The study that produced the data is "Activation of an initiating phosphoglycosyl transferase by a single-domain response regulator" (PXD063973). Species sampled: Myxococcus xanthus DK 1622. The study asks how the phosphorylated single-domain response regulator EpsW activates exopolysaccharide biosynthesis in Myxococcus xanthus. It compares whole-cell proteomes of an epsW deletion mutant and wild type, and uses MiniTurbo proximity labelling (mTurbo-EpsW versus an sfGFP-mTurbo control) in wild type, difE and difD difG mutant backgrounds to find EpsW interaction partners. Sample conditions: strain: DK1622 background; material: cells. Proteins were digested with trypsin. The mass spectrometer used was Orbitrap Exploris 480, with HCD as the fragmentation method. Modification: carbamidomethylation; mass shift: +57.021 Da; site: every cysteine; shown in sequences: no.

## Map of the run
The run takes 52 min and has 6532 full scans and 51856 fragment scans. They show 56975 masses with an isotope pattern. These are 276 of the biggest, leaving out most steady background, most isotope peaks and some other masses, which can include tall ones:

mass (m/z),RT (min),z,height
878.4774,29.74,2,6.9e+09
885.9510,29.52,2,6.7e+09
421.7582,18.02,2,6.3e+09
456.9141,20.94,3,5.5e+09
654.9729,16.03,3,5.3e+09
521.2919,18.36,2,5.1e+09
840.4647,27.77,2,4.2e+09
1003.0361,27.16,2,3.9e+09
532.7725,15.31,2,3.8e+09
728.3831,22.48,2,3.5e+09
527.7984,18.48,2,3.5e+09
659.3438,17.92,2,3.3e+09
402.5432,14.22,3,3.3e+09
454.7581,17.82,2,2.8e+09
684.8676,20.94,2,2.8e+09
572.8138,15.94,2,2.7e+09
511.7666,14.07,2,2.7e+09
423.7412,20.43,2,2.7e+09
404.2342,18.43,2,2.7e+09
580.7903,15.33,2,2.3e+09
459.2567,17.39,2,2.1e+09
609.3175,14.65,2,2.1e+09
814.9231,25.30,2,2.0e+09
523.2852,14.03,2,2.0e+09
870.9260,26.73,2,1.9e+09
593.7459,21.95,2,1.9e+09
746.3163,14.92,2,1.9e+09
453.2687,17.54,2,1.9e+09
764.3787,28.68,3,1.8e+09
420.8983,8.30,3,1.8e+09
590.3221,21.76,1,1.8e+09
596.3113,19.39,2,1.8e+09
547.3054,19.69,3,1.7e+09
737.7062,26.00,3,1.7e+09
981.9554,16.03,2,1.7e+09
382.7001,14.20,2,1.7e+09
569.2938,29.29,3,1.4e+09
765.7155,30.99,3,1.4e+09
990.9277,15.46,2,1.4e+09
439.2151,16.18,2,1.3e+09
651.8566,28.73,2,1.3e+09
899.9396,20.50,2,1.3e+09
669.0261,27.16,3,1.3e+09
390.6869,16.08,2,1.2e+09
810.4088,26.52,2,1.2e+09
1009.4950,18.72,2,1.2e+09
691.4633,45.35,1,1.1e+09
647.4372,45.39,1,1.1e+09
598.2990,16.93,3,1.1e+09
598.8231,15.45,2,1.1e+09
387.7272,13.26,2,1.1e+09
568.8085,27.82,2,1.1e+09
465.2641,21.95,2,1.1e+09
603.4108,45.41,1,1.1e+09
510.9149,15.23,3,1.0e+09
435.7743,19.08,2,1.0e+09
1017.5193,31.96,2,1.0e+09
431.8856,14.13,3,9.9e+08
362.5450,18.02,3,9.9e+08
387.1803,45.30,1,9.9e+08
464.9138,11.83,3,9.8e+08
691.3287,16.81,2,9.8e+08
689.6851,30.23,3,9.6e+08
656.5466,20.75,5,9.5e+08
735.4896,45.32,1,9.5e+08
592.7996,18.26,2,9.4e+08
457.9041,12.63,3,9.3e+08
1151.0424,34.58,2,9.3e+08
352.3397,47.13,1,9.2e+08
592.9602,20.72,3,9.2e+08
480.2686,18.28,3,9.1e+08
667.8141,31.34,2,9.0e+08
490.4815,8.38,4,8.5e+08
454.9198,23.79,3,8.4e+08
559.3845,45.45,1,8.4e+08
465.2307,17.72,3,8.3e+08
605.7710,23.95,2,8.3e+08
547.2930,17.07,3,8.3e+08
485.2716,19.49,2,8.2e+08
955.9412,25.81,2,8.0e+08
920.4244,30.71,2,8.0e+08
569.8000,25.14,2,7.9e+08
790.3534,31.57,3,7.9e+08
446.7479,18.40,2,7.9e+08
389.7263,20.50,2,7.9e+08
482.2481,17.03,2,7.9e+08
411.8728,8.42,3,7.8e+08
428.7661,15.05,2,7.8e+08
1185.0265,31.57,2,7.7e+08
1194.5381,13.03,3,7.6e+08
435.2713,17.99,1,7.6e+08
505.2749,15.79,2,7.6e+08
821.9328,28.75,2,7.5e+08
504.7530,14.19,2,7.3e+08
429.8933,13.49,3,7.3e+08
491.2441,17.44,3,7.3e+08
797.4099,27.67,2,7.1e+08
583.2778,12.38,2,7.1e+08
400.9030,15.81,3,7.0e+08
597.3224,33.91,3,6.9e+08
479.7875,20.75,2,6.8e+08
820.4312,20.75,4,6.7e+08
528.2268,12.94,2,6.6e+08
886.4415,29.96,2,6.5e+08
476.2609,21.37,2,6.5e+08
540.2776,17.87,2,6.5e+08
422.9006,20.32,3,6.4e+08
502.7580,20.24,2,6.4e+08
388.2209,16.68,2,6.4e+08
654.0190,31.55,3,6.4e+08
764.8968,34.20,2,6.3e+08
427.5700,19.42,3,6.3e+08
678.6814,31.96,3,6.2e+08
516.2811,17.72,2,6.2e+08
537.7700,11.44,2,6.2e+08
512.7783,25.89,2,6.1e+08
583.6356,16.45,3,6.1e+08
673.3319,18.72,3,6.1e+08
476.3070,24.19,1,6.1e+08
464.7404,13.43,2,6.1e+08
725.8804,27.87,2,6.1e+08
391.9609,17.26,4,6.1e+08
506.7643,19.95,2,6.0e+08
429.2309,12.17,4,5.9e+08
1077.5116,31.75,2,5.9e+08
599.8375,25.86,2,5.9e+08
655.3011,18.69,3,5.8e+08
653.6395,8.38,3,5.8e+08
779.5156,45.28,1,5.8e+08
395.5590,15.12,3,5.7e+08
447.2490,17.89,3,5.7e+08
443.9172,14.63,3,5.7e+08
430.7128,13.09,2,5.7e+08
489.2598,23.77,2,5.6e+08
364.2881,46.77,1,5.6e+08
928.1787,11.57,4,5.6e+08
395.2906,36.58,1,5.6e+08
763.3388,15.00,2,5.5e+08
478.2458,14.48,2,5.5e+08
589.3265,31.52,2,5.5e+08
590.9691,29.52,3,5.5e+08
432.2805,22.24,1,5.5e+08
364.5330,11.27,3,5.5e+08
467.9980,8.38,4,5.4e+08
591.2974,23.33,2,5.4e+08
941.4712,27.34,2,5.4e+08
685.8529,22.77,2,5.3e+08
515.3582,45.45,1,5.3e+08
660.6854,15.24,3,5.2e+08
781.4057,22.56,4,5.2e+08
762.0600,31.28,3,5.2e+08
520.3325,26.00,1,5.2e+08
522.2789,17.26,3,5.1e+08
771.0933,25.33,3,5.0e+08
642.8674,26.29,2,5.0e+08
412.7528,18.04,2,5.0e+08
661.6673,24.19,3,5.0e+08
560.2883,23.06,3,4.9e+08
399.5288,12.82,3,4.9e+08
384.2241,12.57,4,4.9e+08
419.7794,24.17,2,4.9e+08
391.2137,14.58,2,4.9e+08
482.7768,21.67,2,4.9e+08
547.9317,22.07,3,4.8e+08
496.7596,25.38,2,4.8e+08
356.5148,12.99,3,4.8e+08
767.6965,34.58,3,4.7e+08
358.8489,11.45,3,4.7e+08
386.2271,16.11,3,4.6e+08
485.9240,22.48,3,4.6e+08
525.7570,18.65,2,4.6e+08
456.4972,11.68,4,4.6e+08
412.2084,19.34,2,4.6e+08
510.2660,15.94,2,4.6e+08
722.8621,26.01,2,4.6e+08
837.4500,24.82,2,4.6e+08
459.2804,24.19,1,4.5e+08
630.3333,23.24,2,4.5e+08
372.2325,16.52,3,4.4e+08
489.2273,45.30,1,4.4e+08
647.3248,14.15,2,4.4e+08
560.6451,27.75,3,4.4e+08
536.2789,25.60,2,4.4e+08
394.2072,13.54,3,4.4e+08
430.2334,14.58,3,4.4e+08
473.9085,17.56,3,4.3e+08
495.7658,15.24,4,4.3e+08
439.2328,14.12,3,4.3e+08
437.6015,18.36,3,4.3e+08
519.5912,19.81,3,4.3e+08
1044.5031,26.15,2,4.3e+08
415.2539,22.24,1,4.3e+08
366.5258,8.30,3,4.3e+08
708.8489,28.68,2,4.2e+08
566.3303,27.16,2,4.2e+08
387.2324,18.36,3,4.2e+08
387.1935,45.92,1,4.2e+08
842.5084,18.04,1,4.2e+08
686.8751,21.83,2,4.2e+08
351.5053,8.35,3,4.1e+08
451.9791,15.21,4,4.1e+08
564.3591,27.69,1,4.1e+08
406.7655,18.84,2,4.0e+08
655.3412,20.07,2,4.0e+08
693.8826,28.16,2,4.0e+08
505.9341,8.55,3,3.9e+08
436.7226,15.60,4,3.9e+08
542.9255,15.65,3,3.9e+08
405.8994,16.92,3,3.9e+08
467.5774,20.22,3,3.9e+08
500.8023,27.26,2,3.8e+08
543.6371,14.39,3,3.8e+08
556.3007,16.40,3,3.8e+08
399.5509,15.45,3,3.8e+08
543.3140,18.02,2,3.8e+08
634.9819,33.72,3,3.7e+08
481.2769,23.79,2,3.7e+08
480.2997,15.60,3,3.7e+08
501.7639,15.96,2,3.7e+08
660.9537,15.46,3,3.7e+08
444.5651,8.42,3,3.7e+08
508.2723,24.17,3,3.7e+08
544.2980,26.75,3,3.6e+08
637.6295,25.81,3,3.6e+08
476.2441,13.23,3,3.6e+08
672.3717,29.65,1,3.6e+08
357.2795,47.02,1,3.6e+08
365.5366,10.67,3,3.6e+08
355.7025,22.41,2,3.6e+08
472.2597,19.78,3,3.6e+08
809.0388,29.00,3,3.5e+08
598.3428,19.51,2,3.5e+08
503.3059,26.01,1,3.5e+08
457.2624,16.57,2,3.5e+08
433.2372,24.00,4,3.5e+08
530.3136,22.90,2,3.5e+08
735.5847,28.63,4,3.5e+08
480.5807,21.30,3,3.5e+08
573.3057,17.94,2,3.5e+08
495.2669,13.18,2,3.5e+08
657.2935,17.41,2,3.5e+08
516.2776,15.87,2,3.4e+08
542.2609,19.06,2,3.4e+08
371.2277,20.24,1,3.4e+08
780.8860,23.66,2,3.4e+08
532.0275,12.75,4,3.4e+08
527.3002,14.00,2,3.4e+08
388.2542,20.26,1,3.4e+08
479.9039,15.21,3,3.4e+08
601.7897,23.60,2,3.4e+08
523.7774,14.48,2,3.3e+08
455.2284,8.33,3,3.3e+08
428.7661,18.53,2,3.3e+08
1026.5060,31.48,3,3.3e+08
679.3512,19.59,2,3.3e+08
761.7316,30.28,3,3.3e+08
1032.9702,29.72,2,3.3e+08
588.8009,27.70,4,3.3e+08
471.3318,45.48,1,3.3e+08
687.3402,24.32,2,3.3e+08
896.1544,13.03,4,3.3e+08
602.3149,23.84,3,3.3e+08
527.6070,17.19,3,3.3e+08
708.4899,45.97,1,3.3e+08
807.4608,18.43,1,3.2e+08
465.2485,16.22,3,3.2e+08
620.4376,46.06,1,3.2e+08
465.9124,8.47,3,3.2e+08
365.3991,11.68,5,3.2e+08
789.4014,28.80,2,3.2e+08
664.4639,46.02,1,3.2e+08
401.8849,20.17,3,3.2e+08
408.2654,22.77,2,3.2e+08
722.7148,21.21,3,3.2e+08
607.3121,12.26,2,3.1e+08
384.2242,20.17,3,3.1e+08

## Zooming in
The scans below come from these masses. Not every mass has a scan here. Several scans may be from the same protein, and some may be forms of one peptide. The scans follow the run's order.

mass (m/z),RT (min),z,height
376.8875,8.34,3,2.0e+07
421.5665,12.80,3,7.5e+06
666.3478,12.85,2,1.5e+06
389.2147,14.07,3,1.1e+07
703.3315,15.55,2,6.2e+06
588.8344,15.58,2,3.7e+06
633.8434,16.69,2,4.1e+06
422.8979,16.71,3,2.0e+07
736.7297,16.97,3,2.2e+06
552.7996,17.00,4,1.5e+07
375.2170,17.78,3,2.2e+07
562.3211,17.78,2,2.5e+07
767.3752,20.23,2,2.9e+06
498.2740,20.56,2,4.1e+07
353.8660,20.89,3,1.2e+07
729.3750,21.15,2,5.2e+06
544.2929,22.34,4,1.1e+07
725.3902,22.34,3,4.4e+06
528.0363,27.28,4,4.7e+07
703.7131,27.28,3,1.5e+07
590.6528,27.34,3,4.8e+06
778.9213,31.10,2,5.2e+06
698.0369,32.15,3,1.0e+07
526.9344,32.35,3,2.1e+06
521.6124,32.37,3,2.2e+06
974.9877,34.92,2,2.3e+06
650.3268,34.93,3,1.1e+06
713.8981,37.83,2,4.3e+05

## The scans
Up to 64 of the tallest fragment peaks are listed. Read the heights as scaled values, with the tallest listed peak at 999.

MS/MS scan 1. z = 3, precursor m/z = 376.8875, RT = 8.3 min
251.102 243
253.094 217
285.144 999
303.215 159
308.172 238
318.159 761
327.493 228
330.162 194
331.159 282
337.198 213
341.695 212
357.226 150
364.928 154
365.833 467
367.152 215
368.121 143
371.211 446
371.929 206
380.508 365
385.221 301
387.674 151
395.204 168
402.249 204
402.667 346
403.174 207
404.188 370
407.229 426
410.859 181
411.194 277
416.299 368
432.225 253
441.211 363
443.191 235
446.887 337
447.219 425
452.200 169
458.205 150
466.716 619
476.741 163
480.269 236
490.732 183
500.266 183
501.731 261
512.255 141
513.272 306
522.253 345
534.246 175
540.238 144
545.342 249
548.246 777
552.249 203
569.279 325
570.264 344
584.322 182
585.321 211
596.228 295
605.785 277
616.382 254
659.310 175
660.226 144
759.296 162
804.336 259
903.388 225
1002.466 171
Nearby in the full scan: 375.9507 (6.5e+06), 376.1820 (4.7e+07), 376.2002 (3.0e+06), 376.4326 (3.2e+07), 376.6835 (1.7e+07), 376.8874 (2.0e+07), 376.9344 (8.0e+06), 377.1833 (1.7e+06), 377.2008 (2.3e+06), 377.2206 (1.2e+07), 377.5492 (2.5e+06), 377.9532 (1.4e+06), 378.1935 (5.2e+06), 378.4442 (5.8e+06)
Candidate: REVQAELKR 90%
Protein: L-glutamate gamma-semialdehyde dehydrogenase (pruA, Q1CZZ5)
Identified fragments:
- y2, 303.215
- a3, 357.226
- parent-NH3+++, 371.211
- b3, 385.221
- y3, 416.299
- b4, 513.272
- y4, 545.342
- b5, 584.322
- y5, 616.382

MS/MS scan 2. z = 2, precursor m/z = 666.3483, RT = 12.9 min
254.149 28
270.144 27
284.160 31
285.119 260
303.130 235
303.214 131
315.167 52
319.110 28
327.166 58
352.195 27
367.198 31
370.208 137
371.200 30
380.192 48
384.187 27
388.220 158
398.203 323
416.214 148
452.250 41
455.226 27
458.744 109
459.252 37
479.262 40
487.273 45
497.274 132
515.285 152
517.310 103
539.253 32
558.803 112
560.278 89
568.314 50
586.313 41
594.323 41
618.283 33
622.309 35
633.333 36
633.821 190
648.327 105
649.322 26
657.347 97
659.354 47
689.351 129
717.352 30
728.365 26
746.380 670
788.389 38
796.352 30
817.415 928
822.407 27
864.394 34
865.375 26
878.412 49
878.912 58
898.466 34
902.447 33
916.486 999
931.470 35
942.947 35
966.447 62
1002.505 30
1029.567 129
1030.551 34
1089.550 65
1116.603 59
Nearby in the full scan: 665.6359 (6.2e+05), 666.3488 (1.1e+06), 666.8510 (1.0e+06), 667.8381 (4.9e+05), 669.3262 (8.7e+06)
Candidate: SGASIVAGGDVDRK 99%
Protein: L-glutamate gamma-semialdehyde dehydrogenase (pruA, Q1CZZ5)
Identified fragments:
- b4-H2O, 285.119
- b4, 303.130
- y2, 303.214
- a5, 388.220
- b5-H2O, 398.203
- b5, 416.214
- y9++, 458.744
- b6-H2O, 497.274
- b6, 515.285
- y4, 517.310
- y11++, 558.803
- b7-H2O, 568.314
- b7, 586.313
- y12++, 594.323
- parent-H2O++, 657.347
- y6, 689.351
- y7-H2O, 728.365
- y7, 746.380
- y8, 817.415
- y9-H2O, 898.466
- y9, 916.486
- y10, 1029.567
- y11, 1116.603

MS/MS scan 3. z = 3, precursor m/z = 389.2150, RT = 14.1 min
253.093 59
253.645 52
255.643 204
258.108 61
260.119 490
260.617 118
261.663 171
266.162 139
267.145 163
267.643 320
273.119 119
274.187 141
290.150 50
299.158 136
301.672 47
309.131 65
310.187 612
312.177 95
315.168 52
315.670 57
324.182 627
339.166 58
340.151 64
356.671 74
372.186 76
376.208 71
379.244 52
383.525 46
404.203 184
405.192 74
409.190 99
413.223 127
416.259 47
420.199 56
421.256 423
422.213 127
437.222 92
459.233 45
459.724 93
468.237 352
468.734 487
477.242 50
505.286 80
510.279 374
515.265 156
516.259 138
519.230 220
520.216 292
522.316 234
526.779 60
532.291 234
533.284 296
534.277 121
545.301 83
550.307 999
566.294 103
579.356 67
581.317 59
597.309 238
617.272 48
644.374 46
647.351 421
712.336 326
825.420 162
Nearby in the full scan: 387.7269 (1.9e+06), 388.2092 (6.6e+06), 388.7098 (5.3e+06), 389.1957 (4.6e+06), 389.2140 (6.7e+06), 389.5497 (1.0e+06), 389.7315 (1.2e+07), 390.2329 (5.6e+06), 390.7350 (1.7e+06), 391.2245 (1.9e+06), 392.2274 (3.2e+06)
Candidate: LVQLDSPTHR 99%
Protein: L-glutamate gamma-semialdehyde dehydrogenase (pruA, Q1CZZ5)
Identified fragments:
- y4++, 255.643
- y5-H2O++, 290.150
- y5++, 299.158
- y2, 312.177
- y6++, 356.671
- y3, 413.223
- y8-H2O++, 468.237
- y8-NH3++, 468.734
- y8++, 477.242
- y4, 510.279
- y9++, 526.779
- y5, 597.309
- y6, 712.336
- y7, 825.420

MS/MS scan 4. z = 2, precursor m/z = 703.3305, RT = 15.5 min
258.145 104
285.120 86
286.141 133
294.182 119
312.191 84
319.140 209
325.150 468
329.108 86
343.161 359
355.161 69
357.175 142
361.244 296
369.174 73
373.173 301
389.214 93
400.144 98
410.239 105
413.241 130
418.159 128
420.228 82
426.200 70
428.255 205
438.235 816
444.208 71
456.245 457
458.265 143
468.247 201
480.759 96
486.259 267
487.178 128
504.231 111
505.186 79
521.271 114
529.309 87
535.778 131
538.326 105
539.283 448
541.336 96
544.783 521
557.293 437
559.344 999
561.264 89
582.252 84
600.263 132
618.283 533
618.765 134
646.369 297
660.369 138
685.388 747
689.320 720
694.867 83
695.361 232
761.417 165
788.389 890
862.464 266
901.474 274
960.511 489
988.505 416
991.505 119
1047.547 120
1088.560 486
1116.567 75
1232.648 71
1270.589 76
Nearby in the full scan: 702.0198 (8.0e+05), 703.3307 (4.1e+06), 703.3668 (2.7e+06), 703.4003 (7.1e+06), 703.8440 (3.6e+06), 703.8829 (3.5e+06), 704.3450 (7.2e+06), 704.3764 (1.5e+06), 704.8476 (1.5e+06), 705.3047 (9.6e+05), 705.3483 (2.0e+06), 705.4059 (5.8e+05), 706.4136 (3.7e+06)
Candidate: SDSGASIVAGGDVDR 99%
Protein: L-glutamate gamma-semialdehyde dehydrogenase (pruA, Q1CZZ5)
Identified fragments:
- b4-H2O, 329.108
- y3, 389.214
- b5-H2O, 400.144
- b5, 418.159
- b6-H2O, 487.178
- b6, 505.186
- y11-H2O++, 521.271
- y5, 561.264
- b7-H2O, 600.263
- b7, 618.283
- y7, 689.320
- b9, 788.389
- y9, 901.474
- y10, 988.505
- y12, 1116.567

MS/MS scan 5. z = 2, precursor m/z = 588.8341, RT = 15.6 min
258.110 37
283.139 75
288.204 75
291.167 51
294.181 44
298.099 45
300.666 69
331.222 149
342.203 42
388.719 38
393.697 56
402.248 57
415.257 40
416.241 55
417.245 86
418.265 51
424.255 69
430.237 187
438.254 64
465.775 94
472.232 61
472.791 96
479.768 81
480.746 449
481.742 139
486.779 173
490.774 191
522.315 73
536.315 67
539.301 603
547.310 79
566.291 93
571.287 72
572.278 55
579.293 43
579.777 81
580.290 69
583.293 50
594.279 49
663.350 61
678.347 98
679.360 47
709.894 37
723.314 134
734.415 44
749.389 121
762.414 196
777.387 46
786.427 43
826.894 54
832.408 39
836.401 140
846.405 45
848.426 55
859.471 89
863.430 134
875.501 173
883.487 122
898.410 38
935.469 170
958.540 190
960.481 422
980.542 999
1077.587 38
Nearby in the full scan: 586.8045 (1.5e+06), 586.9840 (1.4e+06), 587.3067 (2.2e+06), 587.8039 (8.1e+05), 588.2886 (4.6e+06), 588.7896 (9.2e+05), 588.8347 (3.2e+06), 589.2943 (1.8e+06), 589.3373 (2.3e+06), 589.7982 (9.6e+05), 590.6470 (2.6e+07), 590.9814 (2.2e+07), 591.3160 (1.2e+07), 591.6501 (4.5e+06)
Candidate: VPPPKNEPVLS 99%
Protein: L-glutamate gamma-semialdehyde dehydrogenase (pruA, Q1CZZ5)
Identified fragments:
- b3, 294.181
- y4, 415.257
- b8++, 430.237
- b9++, 479.768
- y9++, 490.774
- b10++, 536.315
- y10++, 539.301
- int. PPKNE, 566.291
- int. PPPKNE, 663.350
- a7, 734.415
- b7, 762.414
- y7, 786.427
- b8, 859.471
- y8, 883.487
- b9, 958.540
- y9, 980.542
- y10, 1077.587

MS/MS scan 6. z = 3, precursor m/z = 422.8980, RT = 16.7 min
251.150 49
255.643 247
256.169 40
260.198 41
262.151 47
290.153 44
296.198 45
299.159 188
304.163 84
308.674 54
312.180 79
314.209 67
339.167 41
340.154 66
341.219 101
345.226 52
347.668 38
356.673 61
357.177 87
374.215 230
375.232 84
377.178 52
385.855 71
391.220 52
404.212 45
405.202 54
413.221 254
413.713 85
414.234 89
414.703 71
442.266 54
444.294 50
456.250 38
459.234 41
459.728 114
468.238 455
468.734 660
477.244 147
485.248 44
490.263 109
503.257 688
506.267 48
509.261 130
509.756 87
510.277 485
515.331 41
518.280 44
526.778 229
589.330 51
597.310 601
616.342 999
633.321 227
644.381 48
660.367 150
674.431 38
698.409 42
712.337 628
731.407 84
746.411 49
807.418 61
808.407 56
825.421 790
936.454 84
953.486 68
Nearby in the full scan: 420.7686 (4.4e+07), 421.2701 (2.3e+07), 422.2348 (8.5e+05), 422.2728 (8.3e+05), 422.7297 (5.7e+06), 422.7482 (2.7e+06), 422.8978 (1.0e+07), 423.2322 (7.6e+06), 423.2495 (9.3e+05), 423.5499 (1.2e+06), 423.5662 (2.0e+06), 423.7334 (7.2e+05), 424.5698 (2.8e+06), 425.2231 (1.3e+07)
Against scan 3, this peptide measures about 101.05 Da heavier. The peaks in common include scan 3's y4++, y5, y5++, y6, y6++, y7, y8++ and y9++.
Candidate: TLVQLDSPTHR 99%
Protein: L-glutamate gamma-semialdehyde dehydrogenase (pruA, Q1CZZ5)
Identified fragments:
- y4++, 255.643
- y5-H2O++, 290.153
- b3-H2O, 296.198
- y5++, 299.159
- y2, 312.180
- b3, 314.209
- int. LVQ, 341.219
- y6-H2O++, 347.668
- y6++, 356.673
- int. QLD, 357.177
- y7-H2O++, 404.212
- y3, 413.221
- b4, 442.266
- y8-H2O++, 468.238
- y8-NH3++, 468.734
- y8++, 477.244
- y4, 510.277
- y9++, 526.778
- y5, 597.310
- y6, 712.337
- y7-H2O, 807.418
- y7, 825.421
- y8-NH3, 936.454
- y8, 953.486

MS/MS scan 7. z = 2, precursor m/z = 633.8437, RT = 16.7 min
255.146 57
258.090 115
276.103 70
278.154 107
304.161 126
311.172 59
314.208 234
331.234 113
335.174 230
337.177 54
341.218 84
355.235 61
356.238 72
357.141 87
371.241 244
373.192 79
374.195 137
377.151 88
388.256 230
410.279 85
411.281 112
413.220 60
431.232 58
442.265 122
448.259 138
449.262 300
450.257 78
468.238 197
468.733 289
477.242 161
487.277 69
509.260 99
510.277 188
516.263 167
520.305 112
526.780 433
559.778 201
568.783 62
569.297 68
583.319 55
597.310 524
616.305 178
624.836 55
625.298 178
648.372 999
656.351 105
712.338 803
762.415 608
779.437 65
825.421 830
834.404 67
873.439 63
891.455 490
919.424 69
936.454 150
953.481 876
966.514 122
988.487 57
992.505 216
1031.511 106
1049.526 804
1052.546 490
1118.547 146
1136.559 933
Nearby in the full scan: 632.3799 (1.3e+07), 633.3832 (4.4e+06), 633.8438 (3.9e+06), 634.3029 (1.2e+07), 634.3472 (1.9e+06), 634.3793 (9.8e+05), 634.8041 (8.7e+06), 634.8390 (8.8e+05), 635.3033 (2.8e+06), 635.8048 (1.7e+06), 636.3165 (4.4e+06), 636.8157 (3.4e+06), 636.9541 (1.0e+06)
The same neutral mass as scan 6, at another charge and at about the same time. Recurring here: that scan's y3, y4, y5, y6, y7, y8, y8++ and y9++.
Candidate: TLVQLDSPTHR 99%
Protein: L-glutamate gamma-semialdehyde dehydrogenase (pruA, Q1CZZ5)
Identified fragments:
- b3, 314.208
- int. LVQ, 341.218
- y3, 413.220
- b4, 442.265
- y8-H2O++, 468.238
- y8-NH3++, 468.733
- y8++, 477.242
- y4, 510.277
- y9++, 526.780
- y10++, 583.319
- y5, 597.310
- parent-H2O++, 624.836
- y6, 712.338
- y7, 825.421
- y8-NH3, 936.454
- y8, 953.481
- y9, 1052.546

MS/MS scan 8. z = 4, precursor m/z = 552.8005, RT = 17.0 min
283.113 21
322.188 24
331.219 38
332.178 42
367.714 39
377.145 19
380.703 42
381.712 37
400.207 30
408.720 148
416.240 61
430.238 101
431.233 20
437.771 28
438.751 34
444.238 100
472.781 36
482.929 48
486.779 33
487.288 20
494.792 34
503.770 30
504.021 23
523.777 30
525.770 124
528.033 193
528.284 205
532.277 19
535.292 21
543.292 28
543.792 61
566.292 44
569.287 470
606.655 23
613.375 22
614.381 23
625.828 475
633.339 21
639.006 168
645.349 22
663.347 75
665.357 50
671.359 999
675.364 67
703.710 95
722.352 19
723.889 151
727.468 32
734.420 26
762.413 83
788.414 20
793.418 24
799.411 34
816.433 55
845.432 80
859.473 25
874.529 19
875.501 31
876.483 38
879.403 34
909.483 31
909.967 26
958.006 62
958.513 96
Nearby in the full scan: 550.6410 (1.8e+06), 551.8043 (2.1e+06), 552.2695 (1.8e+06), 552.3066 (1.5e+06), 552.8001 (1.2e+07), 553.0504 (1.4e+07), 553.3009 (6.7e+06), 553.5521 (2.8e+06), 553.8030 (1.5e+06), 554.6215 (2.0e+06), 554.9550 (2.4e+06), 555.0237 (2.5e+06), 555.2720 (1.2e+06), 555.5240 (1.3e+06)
Against scan 5, this peptide measures about 1031.52 Da heavier. Shared peaks include that scan's b7, b8 and b8++.
Candidate: VPPPKNEPVLSYAPGTTERR 99%
Protein: L-glutamate gamma-semialdehyde dehydrogenase (pruA, Q1CZZ5)
Identified fragments:
- y2, 331.219
- b7++, 381.712
- y7-NH3++, 400.207
- y7++, 408.720
- b8++, 430.238
- y8++, 444.238
- y13+++, 482.929
- y18++++, 503.770
- y18++++ iso1, 504.021
- y9++, 525.770
- y19++++, 528.033
- y19++++ iso1, 528.284
- int. PPKNE, 566.292
- y10++, 569.287
- y16+++, 606.655
- y11++, 625.828
- y17+++, 639.006
- int. PPPKNE, 663.347
- y18+++, 671.359
- y12++, 675.364
- y19+++, 703.710
- y13++, 723.889
- a7, 734.420
- b7, 762.413
- y14++, 788.414
- y7-NH3, 799.411
- y7, 816.433
- y15++, 845.432
- b8, 859.473
- y16++, 909.483
- y17++, 958.006
- y17++ iso1, 958.513

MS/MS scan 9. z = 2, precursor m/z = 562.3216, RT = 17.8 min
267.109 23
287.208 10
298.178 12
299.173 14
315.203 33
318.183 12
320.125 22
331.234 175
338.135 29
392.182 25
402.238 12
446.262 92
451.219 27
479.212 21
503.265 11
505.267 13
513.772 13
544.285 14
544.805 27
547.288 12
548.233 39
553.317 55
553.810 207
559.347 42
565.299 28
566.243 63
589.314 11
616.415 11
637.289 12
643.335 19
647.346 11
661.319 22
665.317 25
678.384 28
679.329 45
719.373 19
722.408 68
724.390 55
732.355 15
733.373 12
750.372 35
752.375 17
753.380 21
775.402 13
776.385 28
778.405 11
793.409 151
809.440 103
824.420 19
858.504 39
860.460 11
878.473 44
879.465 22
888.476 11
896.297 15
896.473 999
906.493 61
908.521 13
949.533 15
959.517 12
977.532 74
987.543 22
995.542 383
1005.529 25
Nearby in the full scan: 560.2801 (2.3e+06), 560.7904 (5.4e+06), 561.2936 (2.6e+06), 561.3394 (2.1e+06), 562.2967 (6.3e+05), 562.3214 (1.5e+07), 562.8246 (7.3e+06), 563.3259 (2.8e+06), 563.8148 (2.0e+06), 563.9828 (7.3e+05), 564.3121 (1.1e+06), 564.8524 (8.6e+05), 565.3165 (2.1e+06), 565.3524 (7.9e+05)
Candidate: KVSSYIDLAK 99%
Protein: L-glutamate gamma-semialdehyde dehydrogenase (pruA, Q1CZZ5)
Identified fragments:
- a3, 287.208
- b3-NH3, 298.178
- b3, 315.203
- int. SSY-H2O, 320.125
- y3, 331.234
- int. SSY, 338.135
- int. YID, 392.182
- b4, 402.238
- y4, 446.262
- int. SSYI, 451.219
- int. SYID, 479.212
- int. YIDL, 505.267
- b5-H2O, 547.288
- parent-H2O++, 553.317
- parent-NH3++, 553.810
- y5, 559.347
- b5, 565.299
- b6, 678.384
- y6, 722.408
- b7-H2O, 775.402
- b7-NH3, 776.385
- b7, 793.409
- y7, 809.440
- b8-H2O, 888.476
- y8, 896.473
- b8, 906.493
- a9, 949.533
- b9-H2O, 959.517
- b9, 977.532
- y9, 995.542

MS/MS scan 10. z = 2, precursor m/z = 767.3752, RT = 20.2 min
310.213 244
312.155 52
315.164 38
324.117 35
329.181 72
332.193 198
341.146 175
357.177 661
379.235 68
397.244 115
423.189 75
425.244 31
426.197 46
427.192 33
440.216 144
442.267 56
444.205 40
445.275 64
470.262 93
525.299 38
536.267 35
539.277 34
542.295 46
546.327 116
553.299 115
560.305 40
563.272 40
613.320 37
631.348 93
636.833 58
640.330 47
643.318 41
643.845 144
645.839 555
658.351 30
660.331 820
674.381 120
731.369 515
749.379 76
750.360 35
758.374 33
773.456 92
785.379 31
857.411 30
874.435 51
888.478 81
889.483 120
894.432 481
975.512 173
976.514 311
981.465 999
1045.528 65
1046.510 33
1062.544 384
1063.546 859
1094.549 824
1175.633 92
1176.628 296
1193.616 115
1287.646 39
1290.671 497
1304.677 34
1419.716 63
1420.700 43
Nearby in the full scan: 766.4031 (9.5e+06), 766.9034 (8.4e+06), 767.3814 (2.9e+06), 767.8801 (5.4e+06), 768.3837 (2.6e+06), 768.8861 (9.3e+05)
Candidate: NEPVLSYAPGTTER 90%
Protein: L-glutamate gamma-semialdehyde dehydrogenase (pruA, Q1CZZ5)
Identified fragments:
- int. PVL, 310.213
- b3-NH3, 324.117
- b3, 341.146
- int. PVLS, 397.244
- b4-NH3, 423.189
- b4, 440.216
- b5-NH3, 536.267
- b5, 553.299
- int. PVLSY, 560.305
- int. PVLSYA, 631.348
- y12-H2O++, 636.833
- b6, 640.330
- y12++, 645.839
- y6, 660.331
- y7, 731.369
- parent-H2O++, 758.374
- b7-H2O, 785.379
- b8-NH3, 857.411
- b8, 874.435
- y8, 894.432
- y9, 981.465
- y10, 1094.549
- y11, 1193.616
- y12, 1290.671
- y13, 1419.716
Likely interfering peptide: IDQLSSDVQTLNAK, charge 2, m/z 766.41; its peaks: y3 332.193, b3 357.177, y4 445.275, b4 470.262, y5 546.327, y6 674.381, y7 773.456, y8 888.478, y9 975.512, y10 1062.544, y11 1175.633

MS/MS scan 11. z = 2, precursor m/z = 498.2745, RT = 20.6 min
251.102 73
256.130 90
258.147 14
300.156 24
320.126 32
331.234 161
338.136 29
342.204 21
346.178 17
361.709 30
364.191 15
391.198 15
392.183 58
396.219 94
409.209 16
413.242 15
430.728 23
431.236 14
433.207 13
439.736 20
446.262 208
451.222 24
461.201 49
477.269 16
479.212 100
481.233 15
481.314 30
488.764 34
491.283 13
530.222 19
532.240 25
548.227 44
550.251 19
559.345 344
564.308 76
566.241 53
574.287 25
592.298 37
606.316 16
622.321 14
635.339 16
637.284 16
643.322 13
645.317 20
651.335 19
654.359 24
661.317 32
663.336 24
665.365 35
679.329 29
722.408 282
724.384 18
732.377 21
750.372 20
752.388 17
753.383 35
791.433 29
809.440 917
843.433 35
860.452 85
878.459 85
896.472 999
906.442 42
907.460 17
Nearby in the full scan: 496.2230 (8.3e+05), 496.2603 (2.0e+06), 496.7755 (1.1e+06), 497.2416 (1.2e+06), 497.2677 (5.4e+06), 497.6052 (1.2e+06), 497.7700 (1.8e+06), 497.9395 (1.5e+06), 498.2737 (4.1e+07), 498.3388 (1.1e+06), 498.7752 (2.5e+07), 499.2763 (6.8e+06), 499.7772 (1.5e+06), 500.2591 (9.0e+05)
Compared with scan 9, the neutral mass is about 128.09 Da lighter. The peaks in common include scan 9's y3, y4, y5, y6, y7 and y8.
Candidate: VSSYIDLAK 99%
Protein: L-glutamate gamma-semialdehyde dehydrogenase (pruA, Q1CZZ5)
Identified fragments:
- int. SY, 251.102
- b3-H2O, 256.130
- int. DLA, 300.156
- int. SSY-H2O, 320.126
- y3, 331.234
- int. SSY, 338.136
- int. IDL, 342.204
- y6++, 361.709
- int. YID, 392.183
- y7-H2O++, 396.219
- int. IDLA, 413.242
- y8-H2O++, 439.736
- y4, 446.262
- int. SSYI, 451.222
- int. SYID, 479.212
- y5, 559.345
- y6, 722.408
- y7-H2O, 791.433
- y7, 809.440
- y8-H2O, 878.459
- y8, 896.472

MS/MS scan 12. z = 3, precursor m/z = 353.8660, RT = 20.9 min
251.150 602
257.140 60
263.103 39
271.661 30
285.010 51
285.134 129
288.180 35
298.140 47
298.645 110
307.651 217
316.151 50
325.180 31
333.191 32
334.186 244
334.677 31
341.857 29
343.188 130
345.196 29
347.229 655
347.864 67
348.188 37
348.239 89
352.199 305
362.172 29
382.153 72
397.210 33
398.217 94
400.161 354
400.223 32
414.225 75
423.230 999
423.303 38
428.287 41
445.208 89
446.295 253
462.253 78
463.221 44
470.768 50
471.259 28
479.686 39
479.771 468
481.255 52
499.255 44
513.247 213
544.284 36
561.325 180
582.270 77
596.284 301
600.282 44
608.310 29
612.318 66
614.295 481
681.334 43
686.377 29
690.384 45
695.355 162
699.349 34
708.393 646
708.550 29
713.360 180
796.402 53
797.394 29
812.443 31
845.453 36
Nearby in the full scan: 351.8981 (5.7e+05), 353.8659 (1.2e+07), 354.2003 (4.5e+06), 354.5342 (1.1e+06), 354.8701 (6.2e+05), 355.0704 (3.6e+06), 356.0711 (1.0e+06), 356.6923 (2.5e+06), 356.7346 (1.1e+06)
Candidate: TLHFDVTVK 99%
Protein: Peptidyl-prolyl cis-trans isomerase (slyD, Q1D9P9)
Identified fragments:
- int. LH, 251.150
- int. HF-CO, 257.140
- int. FD, 263.103
- int. HF, 285.134
- int. DVT-H2O, 298.140
- b5-H2O++, 298.645
- b5++, 307.651
- int. DVT, 316.151
- b3-H2O, 334.186
- y3, 347.229
- parent-H2O+++, 347.864
- parent-NH3+++, 348.188
- b3, 352.199
- int. FDV, 362.172
- int. LHF, 398.217
- int. HFD, 400.161
- y7-H2O++, 414.225
- y7++, 423.230
- y4-H2O, 428.287
- y4, 446.295
- int. FDVT, 463.221
- y8-H2O++, 470.768
- y8-NH3++, 471.259
- y8++, 479.771
- b4-H2O, 481.255
- int. LHFD, 513.247
- y5, 561.325
- b5-H2O, 596.284
- b5, 614.295
- y6-H2O, 690.384
- b6-H2O, 695.355
- y6, 708.393
- b6, 713.360
- b7-H2O, 796.402
- y7, 845.453

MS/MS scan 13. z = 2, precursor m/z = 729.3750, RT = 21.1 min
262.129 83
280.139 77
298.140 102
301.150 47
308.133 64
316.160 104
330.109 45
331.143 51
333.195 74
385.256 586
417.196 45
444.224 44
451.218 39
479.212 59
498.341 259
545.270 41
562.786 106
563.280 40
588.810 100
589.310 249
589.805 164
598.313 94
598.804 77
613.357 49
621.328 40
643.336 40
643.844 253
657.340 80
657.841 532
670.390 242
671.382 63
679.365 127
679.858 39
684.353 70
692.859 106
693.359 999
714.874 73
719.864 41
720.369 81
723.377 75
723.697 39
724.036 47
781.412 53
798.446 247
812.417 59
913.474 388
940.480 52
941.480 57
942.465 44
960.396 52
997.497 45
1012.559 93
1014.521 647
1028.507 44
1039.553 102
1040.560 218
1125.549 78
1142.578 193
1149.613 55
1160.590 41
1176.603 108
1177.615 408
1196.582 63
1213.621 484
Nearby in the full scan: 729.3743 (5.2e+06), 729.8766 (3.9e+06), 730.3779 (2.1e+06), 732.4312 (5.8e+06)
Candidate: LMAQTDQGDIPLR 99%
Protein: Peptidyl-prolyl cis-trans isomerase (slyD, Q1D9P9)
Identified fragments:
- int. AQT, 301.150
- int. MAQ, 331.143
- y3, 385.256
- b4, 444.224
- y4, 498.341
- b5, 545.270
- y10-H2O++, 562.786
- y10-NH3++, 563.280
- y11-H2O++, 598.313
- y11-NH3++, 598.804
- y5, 613.357
- y6, 670.390
- parent-H2O++, 720.369
- y7-NH3, 781.412
- y7, 798.446
- y8, 913.474
- b9, 960.396
- y9-NH3, 997.497
- y9, 1014.521
- y10-NH3, 1125.549
- y10, 1142.578
- y11-NH3, 1196.582
- y11, 1213.621

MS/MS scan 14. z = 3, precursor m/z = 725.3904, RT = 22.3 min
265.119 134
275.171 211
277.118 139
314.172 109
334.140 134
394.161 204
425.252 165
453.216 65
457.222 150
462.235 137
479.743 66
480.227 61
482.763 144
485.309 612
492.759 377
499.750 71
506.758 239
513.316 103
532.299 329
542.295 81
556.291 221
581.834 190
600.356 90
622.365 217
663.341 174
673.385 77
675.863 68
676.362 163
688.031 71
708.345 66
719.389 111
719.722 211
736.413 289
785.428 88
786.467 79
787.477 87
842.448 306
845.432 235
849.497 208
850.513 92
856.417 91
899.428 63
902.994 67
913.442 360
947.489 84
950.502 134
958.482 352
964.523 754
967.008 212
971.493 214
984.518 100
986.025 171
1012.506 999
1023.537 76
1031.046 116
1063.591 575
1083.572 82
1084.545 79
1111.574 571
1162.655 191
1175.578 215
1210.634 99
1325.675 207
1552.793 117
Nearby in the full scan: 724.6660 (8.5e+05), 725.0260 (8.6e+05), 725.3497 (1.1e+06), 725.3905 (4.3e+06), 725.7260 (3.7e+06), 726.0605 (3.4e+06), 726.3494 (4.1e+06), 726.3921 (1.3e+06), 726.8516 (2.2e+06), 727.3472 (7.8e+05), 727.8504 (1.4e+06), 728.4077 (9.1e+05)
Candidate: IQEVRDDGVVVDLNHPLAGK 99%
Protein: Peptidyl-prolyl cis-trans isomerase (slyD, Q1D9P9)
Identified fragments:
- y3, 275.171
- int. VVD, 314.172
- y8++, 425.252
- b8++, 457.222
- y9++, 482.763
- y5, 485.309
- b9++, 506.758
- y10++, 532.299
- b10++, 556.291
- y11++, 581.834
- y6, 622.365
- b12++, 663.341
- parent-H2O+++, 719.389
- parent-NH3+++, 719.722
- y7, 736.413
- b15++, 845.432
- y8, 849.497
- b7, 856.417
- b8, 913.442
- y9-NH3, 947.489
- b17++, 950.502
- y9, 964.523
- y18++, 967.008
- a9, 984.518
- b18++, 986.025
- b9, 1012.506
- y19++, 1031.046
- y10, 1063.591
- b10, 1111.574
- y11, 1162.655
- b11, 1210.634
- b12, 1325.675
- b14, 1552.793

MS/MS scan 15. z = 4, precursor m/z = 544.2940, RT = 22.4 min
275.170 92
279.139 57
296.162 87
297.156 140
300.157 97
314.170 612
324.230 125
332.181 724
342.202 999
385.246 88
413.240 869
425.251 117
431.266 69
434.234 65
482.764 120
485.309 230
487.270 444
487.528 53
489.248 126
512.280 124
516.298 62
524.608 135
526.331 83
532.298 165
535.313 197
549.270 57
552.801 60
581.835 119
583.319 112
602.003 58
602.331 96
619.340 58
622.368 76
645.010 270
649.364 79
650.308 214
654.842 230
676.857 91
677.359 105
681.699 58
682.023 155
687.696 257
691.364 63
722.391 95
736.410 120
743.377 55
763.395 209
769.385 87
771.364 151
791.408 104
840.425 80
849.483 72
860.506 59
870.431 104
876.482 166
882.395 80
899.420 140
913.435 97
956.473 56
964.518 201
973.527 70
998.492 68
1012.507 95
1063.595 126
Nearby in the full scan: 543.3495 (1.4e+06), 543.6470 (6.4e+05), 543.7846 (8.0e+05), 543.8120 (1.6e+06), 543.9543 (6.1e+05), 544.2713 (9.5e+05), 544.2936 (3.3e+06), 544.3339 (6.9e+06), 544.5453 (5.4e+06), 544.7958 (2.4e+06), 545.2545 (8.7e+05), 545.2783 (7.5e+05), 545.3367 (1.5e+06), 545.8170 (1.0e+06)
The same neutral mass as scan 14, at another charge and at about the same time. Recurring here: that scan's y6, y7, y8++, y9, y9++, y10, y10++ and y11++.
Candidate: IQEVRDDGVVVDLNHPLAGK 99%
Protein: Peptidyl-prolyl cis-trans isomerase (slyD, Q1D9P9)
Identified fragments:
- y3, 275.170
- int. VVD, 314.170
- int. VVVD, 413.240
- y8++, 425.251
- y9++, 482.764
- y5, 485.309
- y10++, 532.298
- y11++, 581.835
- y6, 622.368
- y18+++, 645.010
- y19+++, 687.696
- y7, 736.410
- b8, 913.435
- y9, 964.518
- b9, 1012.507
- y10, 1063.595
Likely interfering peptide: LPLITDTSAR, charge 2, m/z 543.81; its peaks: b3 324.230, y4 434.234, y6 650.308, y7 763.395, y8 876.482, y9 973.527

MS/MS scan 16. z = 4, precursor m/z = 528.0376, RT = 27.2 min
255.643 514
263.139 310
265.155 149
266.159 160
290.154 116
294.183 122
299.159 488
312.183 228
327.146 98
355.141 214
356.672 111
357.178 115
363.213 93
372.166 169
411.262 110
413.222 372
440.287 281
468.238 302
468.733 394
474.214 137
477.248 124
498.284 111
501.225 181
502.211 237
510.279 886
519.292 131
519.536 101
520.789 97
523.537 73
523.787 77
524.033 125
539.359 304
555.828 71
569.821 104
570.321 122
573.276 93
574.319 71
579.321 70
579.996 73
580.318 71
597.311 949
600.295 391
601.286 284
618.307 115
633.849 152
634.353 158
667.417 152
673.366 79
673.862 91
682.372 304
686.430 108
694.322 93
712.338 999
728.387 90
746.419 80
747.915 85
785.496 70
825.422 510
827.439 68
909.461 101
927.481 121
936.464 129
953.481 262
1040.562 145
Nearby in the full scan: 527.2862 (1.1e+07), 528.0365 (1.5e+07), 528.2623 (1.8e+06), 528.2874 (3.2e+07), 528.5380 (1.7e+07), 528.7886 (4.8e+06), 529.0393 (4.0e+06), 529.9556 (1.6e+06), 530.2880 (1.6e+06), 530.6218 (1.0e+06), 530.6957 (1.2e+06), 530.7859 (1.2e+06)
Relative to scan 7, the neutral mass is about 842.45 Da heavier. Shared peaks include scan 7's y3, y4, y5, y6, y7, y8 and y8++.
Candidate: QGWFVKPTLVQLDSPTHR 99%
Protein: L-glutamate gamma-semialdehyde dehydrogenase (pruA, Q1CZZ5)
Identified fragments:
- y4++, 255.643
- y5-H2O++, 290.154
- y5++, 299.159
- b3-NH3, 355.141
- y6++, 356.672
- int. QLD, 357.178
- b3, 372.166
- int. PTLV, 411.262
- y3, 413.222
- int. KPTL, 440.287
- y8-H2O++, 468.238
- y8-NH3++, 468.733
- y8++, 477.248
- b4-H2O, 501.225
- b4-NH3, 502.211
- y4, 510.279
- parent-H2O++++, 523.537
- parent-H2O++++ iso1, 523.787
- parent-H2O++++ iso2, 524.033
- b10-H2O++, 569.821
- b10-NH3++, 570.321
- y10-H2O++, 574.319
- y15+++, 579.996
- y5, 597.311
- b5-H2O, 600.295
- b5, 618.307
- y11++, 633.849
- y11++ iso1, 634.353
- y12-H2O++, 673.366
- y12-NH3++, 673.862
- y12++, 682.372
- y6-H2O, 694.322
- y6, 712.338
- b6-H2O, 728.387
- y13++, 746.419
- b13-H2O++, 747.915
- y7, 825.422
- b8-NH3, 927.481
- y8-NH3, 936.464
- y8, 953.481
- b9-NH3, 1040.562

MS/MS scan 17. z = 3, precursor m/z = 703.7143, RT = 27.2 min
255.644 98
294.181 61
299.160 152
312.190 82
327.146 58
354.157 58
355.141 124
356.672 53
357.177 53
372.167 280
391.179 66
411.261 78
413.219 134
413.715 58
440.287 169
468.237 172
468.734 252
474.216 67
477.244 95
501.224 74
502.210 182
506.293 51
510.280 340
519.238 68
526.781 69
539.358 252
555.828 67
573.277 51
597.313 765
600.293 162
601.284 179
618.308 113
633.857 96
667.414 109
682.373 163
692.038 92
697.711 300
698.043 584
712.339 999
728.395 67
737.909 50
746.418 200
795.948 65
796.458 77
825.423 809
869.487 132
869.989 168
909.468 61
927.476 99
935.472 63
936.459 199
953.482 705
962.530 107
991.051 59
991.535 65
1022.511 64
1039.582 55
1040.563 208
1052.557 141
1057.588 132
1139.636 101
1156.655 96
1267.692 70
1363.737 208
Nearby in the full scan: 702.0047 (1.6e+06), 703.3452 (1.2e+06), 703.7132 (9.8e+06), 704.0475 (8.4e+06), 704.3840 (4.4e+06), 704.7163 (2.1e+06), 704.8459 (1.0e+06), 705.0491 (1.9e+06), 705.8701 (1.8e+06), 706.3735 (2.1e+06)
The same neutral mass as scan 16, at another charge and at about the same time. Shared peaks include that scan's y5++, y6, y6++, y7, y8, y8++, y12++ and y13++.
Candidate: QGWFVKPTLVQLDSPTHR 99%
Protein: L-glutamate gamma-semialdehyde dehydrogenase (pruA, Q1CZZ5)
Identified fragments:
- y4++, 255.644
- int. PTL-H2O, 294.181
- y5++, 299.160
- int. PTL, 312.190
- b3-H2O, 354.157
- b3-NH3, 355.141
- y6++, 356.672
- int. QLD, 357.177
- b3, 372.167
- int. GWF, 391.179
- int. PTLV, 411.261
- b7-NH3++, 413.715
- int. KPTL, 440.287
- y8-H2O++, 468.237
- y8-NH3++, 468.734
- y8++, 477.244
- b4-H2O, 501.224
- b4-NH3, 502.210
- y4, 510.280
- b4, 519.238
- y9++, 526.781
- y5, 597.313
- b5-H2O, 600.293
- b5-NH3, 601.284
- b5, 618.308
- b11-H2O++, 633.857
- y12++, 682.373
- parent-H2O+++, 697.711
- parent-NH3+++, 698.043
- y6, 712.339
- b6-H2O, 728.395
- y13-NH3++, 737.909
- y13++, 746.418
- y14++, 795.948
- y7, 825.423
- y15++, 869.487
- y15++ iso1, 869.989
- b8-NH3, 927.476
- y8-H2O, 935.472
- y8-NH3, 936.459
- y8, 953.482
- y16++, 962.530
- b9-H2O, 1039.582
- b9-NH3, 1040.563
- y9, 1052.557
- b9, 1057.588
- b10-NH3, 1139.636
- b10, 1156.655
- b11-NH3, 1267.692
- y12, 1363.737

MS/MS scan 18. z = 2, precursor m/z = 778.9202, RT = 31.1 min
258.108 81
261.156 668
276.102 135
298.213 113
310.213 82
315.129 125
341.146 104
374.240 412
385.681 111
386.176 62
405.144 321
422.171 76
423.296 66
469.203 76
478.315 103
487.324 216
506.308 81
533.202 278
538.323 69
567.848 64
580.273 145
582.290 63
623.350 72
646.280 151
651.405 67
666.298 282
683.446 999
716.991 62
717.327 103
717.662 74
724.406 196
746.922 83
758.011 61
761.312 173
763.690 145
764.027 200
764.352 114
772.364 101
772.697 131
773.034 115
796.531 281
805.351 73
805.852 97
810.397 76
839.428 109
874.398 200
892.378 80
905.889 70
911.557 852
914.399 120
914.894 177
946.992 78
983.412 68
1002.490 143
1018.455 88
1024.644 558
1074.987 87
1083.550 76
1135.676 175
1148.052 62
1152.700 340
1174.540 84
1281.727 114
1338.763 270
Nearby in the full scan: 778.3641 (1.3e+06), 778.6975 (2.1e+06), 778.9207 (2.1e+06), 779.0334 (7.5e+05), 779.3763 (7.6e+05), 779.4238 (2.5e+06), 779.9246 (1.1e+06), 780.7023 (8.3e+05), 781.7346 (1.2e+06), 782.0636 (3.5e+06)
Candidate: M(ox)AGEQIDIPVIIGGK 99%
Protein: L-glutamate gamma-semialdehyde dehydrogenase (pruA, Q1CZZ5)
Identified fragments:
- int. EQ, 258.108
- y3, 261.156
- b3, 276.102
- int. IPV, 310.213
- int. GEQ, 315.129
- b4-CH4SO, 341.146
- y4, 374.240
- b4, 405.144
- int. IPVI, 423.296
- b5-CH4SO, 469.203
- y5, 487.324
- b5, 533.202
- y11-H2O++, 567.848
- b6-CH4SO, 582.290
- y7, 683.446
- parent-CH4SO++, 746.922
- b7, 761.312
- y8, 796.531
- b8-CH4SO, 810.397
- b8, 874.398
- y9, 911.557
- y10, 1024.644
- y11-NH3, 1135.676
- y11, 1152.700
- y13, 1338.763

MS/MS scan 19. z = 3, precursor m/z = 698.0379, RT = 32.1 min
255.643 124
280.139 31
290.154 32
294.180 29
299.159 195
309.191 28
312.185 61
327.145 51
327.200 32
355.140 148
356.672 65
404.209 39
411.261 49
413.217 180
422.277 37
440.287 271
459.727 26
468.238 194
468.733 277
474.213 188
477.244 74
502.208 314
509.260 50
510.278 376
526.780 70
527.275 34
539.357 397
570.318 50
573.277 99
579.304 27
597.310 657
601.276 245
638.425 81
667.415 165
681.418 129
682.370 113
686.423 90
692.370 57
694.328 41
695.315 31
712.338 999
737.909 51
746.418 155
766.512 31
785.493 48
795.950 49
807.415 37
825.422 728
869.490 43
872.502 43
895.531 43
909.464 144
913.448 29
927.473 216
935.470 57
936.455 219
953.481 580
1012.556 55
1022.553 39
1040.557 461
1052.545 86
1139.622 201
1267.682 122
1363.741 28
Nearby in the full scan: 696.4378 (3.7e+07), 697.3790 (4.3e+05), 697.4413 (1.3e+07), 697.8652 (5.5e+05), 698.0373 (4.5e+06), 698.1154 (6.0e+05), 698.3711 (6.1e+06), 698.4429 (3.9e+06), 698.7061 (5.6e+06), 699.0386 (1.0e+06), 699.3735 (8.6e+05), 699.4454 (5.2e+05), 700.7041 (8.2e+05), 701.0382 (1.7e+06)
Against scan 17, the neutral mass is about 17.03 Da lighter. Recurring here: scan 17's y8++, y9, y9++, y12, y12++, y13++, y14++ and y15++. Shifted by that mass: that scan's b3 to 355.140, b4 to 502.208, b5 to 601.276, b9 to 1040.557, b10 to 1139.622.
Candidate: (pyro)-QGWFVKPTLVQLDSPTHR 99%
Protein: L-glutamate gamma-semialdehyde dehydrogenase (pruA, Q1CZZ5)
Identified fragments:
- y4++, 255.643
- y5-H2O++, 290.154
- y5++, 299.159
- int. KPT-H2O, 309.191
- a3, 327.145
- int. KPT, 327.200
- b3, 355.140
- y6++, 356.672
- y7-H2O++, 404.209
- int. PTLV, 411.261
- y7++, 413.217
- int. KPTL, 440.287
- y8-H2O++, 468.238
- y8-NH3++, 468.733
- a4, 474.213
- y8++, 477.244
- b4, 502.208
- y4, 510.278
- y9++, 526.780
- b10++, 570.318
- y5-H2O, 579.304
- y5, 597.310
- b5, 601.276
- y12++, 682.370
- y6-H2O, 694.328
- y6-NH3, 695.315
- y6, 712.338
- y13-NH3++, 737.909
- y13++, 746.418
- y14++, 795.950
- y7-H2O, 807.415
- y7, 825.422
- y15++, 869.490
- b8-H2O, 909.464
- b8, 927.473
- y8-H2O, 935.470
- y8-NH3, 936.455
- y8, 953.481
- a9, 1012.556
- b9-H2O, 1022.553
- b9, 1040.557
- y9, 1052.545
- b10, 1139.622
- b11, 1267.682
- y12, 1363.741

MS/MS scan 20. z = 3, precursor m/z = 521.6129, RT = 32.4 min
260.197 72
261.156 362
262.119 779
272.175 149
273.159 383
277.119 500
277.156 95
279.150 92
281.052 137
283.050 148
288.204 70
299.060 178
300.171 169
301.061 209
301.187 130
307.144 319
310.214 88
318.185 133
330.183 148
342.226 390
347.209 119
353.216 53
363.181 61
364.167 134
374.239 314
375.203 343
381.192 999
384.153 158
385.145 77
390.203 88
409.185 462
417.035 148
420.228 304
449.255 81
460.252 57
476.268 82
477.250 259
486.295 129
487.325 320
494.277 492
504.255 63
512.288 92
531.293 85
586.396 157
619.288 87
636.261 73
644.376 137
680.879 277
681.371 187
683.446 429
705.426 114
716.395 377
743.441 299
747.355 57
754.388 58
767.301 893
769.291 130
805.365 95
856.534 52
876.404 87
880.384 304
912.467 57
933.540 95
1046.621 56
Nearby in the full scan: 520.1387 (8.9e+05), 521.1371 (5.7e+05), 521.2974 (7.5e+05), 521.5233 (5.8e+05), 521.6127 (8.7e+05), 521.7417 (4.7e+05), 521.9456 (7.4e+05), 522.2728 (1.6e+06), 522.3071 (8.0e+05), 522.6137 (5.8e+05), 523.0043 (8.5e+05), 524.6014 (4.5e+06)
Relative to scan 18, this peptide measures about 5.99 Da heavier. Shared peaks include scan 18's y3, y4, y5 and y7. Moved by the same mass: that scan's b7 to 767.301, b8 to 880.384.
Candidate: MAGEQIDIPVIIGGK with a sodium ion in place of a proton (+21.982 Da); the site is not settled 90%
Protein: L-glutamate gamma-semialdehyde dehydrogenase (pruA, Q1CZZ5)
Identified fragments:
- y3, 261.156
- int. IPV, 310.214
- y7++, 342.226
- y4, 374.239
- y5, 487.325
- y6, 586.396
- y13++, 680.879
- y7, 683.446
- y14++, 716.395
- b7, 767.301
- b8, 880.384
- y9, 933.540
- y10, 1046.621

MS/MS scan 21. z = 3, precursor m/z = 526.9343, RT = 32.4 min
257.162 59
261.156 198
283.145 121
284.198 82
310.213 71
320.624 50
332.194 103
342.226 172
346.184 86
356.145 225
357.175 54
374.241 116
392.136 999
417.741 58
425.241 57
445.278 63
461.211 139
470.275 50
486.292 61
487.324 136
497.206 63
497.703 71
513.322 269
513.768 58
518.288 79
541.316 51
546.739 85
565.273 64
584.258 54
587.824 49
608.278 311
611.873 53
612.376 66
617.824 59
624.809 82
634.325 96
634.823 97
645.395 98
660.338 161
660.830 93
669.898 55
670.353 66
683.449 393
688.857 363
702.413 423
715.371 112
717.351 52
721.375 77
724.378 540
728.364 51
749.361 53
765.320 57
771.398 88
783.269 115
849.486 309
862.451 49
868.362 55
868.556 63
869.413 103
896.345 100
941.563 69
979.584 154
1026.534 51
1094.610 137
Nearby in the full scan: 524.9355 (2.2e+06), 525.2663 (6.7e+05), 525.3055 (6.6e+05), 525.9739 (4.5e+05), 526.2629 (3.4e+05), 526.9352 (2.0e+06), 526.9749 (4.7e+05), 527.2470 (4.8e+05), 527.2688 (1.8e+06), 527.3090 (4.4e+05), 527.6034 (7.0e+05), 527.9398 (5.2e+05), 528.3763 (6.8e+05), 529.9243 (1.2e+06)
Relative to scan 20, this peptide measures about 15.96 Da heavier. Shared peaks include that scan's y3, y4, y5, y7 and y7++. Shifted by that mass, divided by the ion's charge: that scan's b7 to 783.269, b8 to 896.345, y13++ to 688.857, y14++ to 724.378.
Candidate: MAGEQIDIPVIIGGK and a calcium ion in place of two protons (+37.947 Da), position not fixed by the fragments 90%
Protein: L-glutamate gamma-semialdehyde dehydrogenase (pruA, Q1CZZ5)
Identified fragments:
- y3, 261.156
- int. IIG, 284.198
- int. IPV, 310.213
- y7++, 342.226
- int. QID, 357.175
- y4, 374.241
- int. DIPV, 425.241
- y5, 487.324
- y12++, 660.338
- y7, 683.449
- y13++, 688.857
- y14-H2O++, 715.371
- y14++, 724.378
- b7, 783.269
- b8, 896.345

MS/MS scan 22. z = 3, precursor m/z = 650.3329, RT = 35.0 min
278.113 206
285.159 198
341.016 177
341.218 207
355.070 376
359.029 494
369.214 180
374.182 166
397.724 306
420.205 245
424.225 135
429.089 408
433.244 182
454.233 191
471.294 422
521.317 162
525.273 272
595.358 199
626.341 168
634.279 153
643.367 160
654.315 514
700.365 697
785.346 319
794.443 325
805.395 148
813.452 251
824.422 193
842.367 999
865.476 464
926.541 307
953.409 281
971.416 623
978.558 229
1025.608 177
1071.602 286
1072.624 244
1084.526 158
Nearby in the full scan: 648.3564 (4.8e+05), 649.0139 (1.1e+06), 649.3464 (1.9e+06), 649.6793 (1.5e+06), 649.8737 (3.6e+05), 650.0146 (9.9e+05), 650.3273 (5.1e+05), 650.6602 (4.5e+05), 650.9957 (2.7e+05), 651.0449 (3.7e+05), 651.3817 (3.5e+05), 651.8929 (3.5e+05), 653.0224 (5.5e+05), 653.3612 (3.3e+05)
Candidate: QIVPGLEGALEGMSFGESK 90%
Protein: Peptidyl-prolyl cis-trans isomerase (slyD, Q1D9P9)
Identified fragments:
- b3, 341.218
- y4, 420.205
- y6, 654.315
- y7, 785.346
- b8, 794.443
- y8, 842.367
- b9, 865.476
- y9-H2O, 953.409
- y9, 971.416
- b10, 978.558

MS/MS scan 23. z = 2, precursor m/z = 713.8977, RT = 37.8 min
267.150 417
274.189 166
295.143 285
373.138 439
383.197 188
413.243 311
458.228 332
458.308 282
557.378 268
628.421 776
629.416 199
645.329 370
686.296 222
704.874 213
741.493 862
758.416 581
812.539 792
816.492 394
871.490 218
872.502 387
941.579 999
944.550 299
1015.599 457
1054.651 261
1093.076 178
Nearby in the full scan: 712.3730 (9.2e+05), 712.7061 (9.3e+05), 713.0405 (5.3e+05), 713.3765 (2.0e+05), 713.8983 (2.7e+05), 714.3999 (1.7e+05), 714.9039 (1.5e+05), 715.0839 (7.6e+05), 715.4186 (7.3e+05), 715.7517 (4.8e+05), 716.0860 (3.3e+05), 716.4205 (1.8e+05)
Candidate: AADDLEALAVAIVR 99%
Protein: L-glutamate gamma-semialdehyde dehydrogenase (pruA, Q1CZZ5)
Identified fragments:
- y2, 274.189
- b4, 373.138
- y4, 458.308
- y5, 557.378
- y6, 628.421
- b7, 686.296
- y7, 741.493
- y8, 812.539
- y9, 941.579
- y10, 1054.651

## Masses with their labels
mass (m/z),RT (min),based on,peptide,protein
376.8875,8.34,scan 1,REVQAELKR,pruA
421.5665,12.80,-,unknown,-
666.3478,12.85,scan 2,SGASIVAGGDVDRK,pruA
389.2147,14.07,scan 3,LVQLDSPTHR,pruA
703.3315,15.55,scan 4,SDSGASIVAGGDVDR,pruA
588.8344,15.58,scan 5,VPPPKNEPVLS,pruA
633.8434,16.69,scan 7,TLVQLDSPTHR,pruA
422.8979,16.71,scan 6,TLVQLDSPTHR,pruA
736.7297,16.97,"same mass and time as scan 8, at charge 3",VPPPKNEPVLSYAPGTTERR,pruA
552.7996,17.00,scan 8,VPPPKNEPVLSYAPGTTERR,pruA
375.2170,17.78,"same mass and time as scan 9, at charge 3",KVSSYIDLAK,pruA
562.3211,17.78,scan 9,KVSSYIDLAK,pruA
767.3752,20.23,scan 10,NEPVLSYAPGTTER,pruA
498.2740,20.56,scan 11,VSSYIDLAK,pruA
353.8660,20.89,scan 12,TLHFDVTVK,slyD
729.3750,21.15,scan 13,LMAQTDQGDIPLR,slyD
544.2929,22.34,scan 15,IQEVRDDGVVVDLNHPLAGK,slyD
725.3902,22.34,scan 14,IQEVRDDGVVVDLNHPLAGK,slyD
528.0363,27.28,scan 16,QGWFVKPTLVQLDSPTHR,pruA
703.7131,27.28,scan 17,QGWFVKPTLVQLDSPTHR,pruA
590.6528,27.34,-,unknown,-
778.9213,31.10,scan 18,M(ox)AGEQIDIPVIIGGK,pruA
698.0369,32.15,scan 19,(pyro)-QGWFVKPTLVQLDSPTHR,pruA
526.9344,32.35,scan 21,MAGEQIDIPVIIGGK with a calcium ion in place of two protons (+37.947 Da) (unlocalised),pruA
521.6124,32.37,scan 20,"MAGEQIDIPVIIGGK and a sodium ion in place of a proton (+21.982 Da), position not fixed by the fragments",pruA
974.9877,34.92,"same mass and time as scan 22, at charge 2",QIVPGLEGALEGMSFGESK,slyD
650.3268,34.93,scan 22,QIVPGLEGALEGMSFGESK,slyD
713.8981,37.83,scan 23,AADDLEALAVAIVR,pruA

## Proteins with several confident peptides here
- Scans 1, 2, 3, 4, 5, 6, 7, 8, 9, 10, 11, 16, 17, 18, 19, 20, 21 and 23: 13 peptides of L-glutamate gamma-semialdehyde dehydrogenase (pruA, Q1CZZ5). These scans cover residues 8-50, 306-319 and 379-422 of its 551 residues.
- Scans 12, 13, 14, 15 and 22: 4 peptides of Peptidyl-prolyl cis-trans isomerase (slyD, Q1D9P9). These scans cover residues 40-58 and 96-137 of its 161 residues.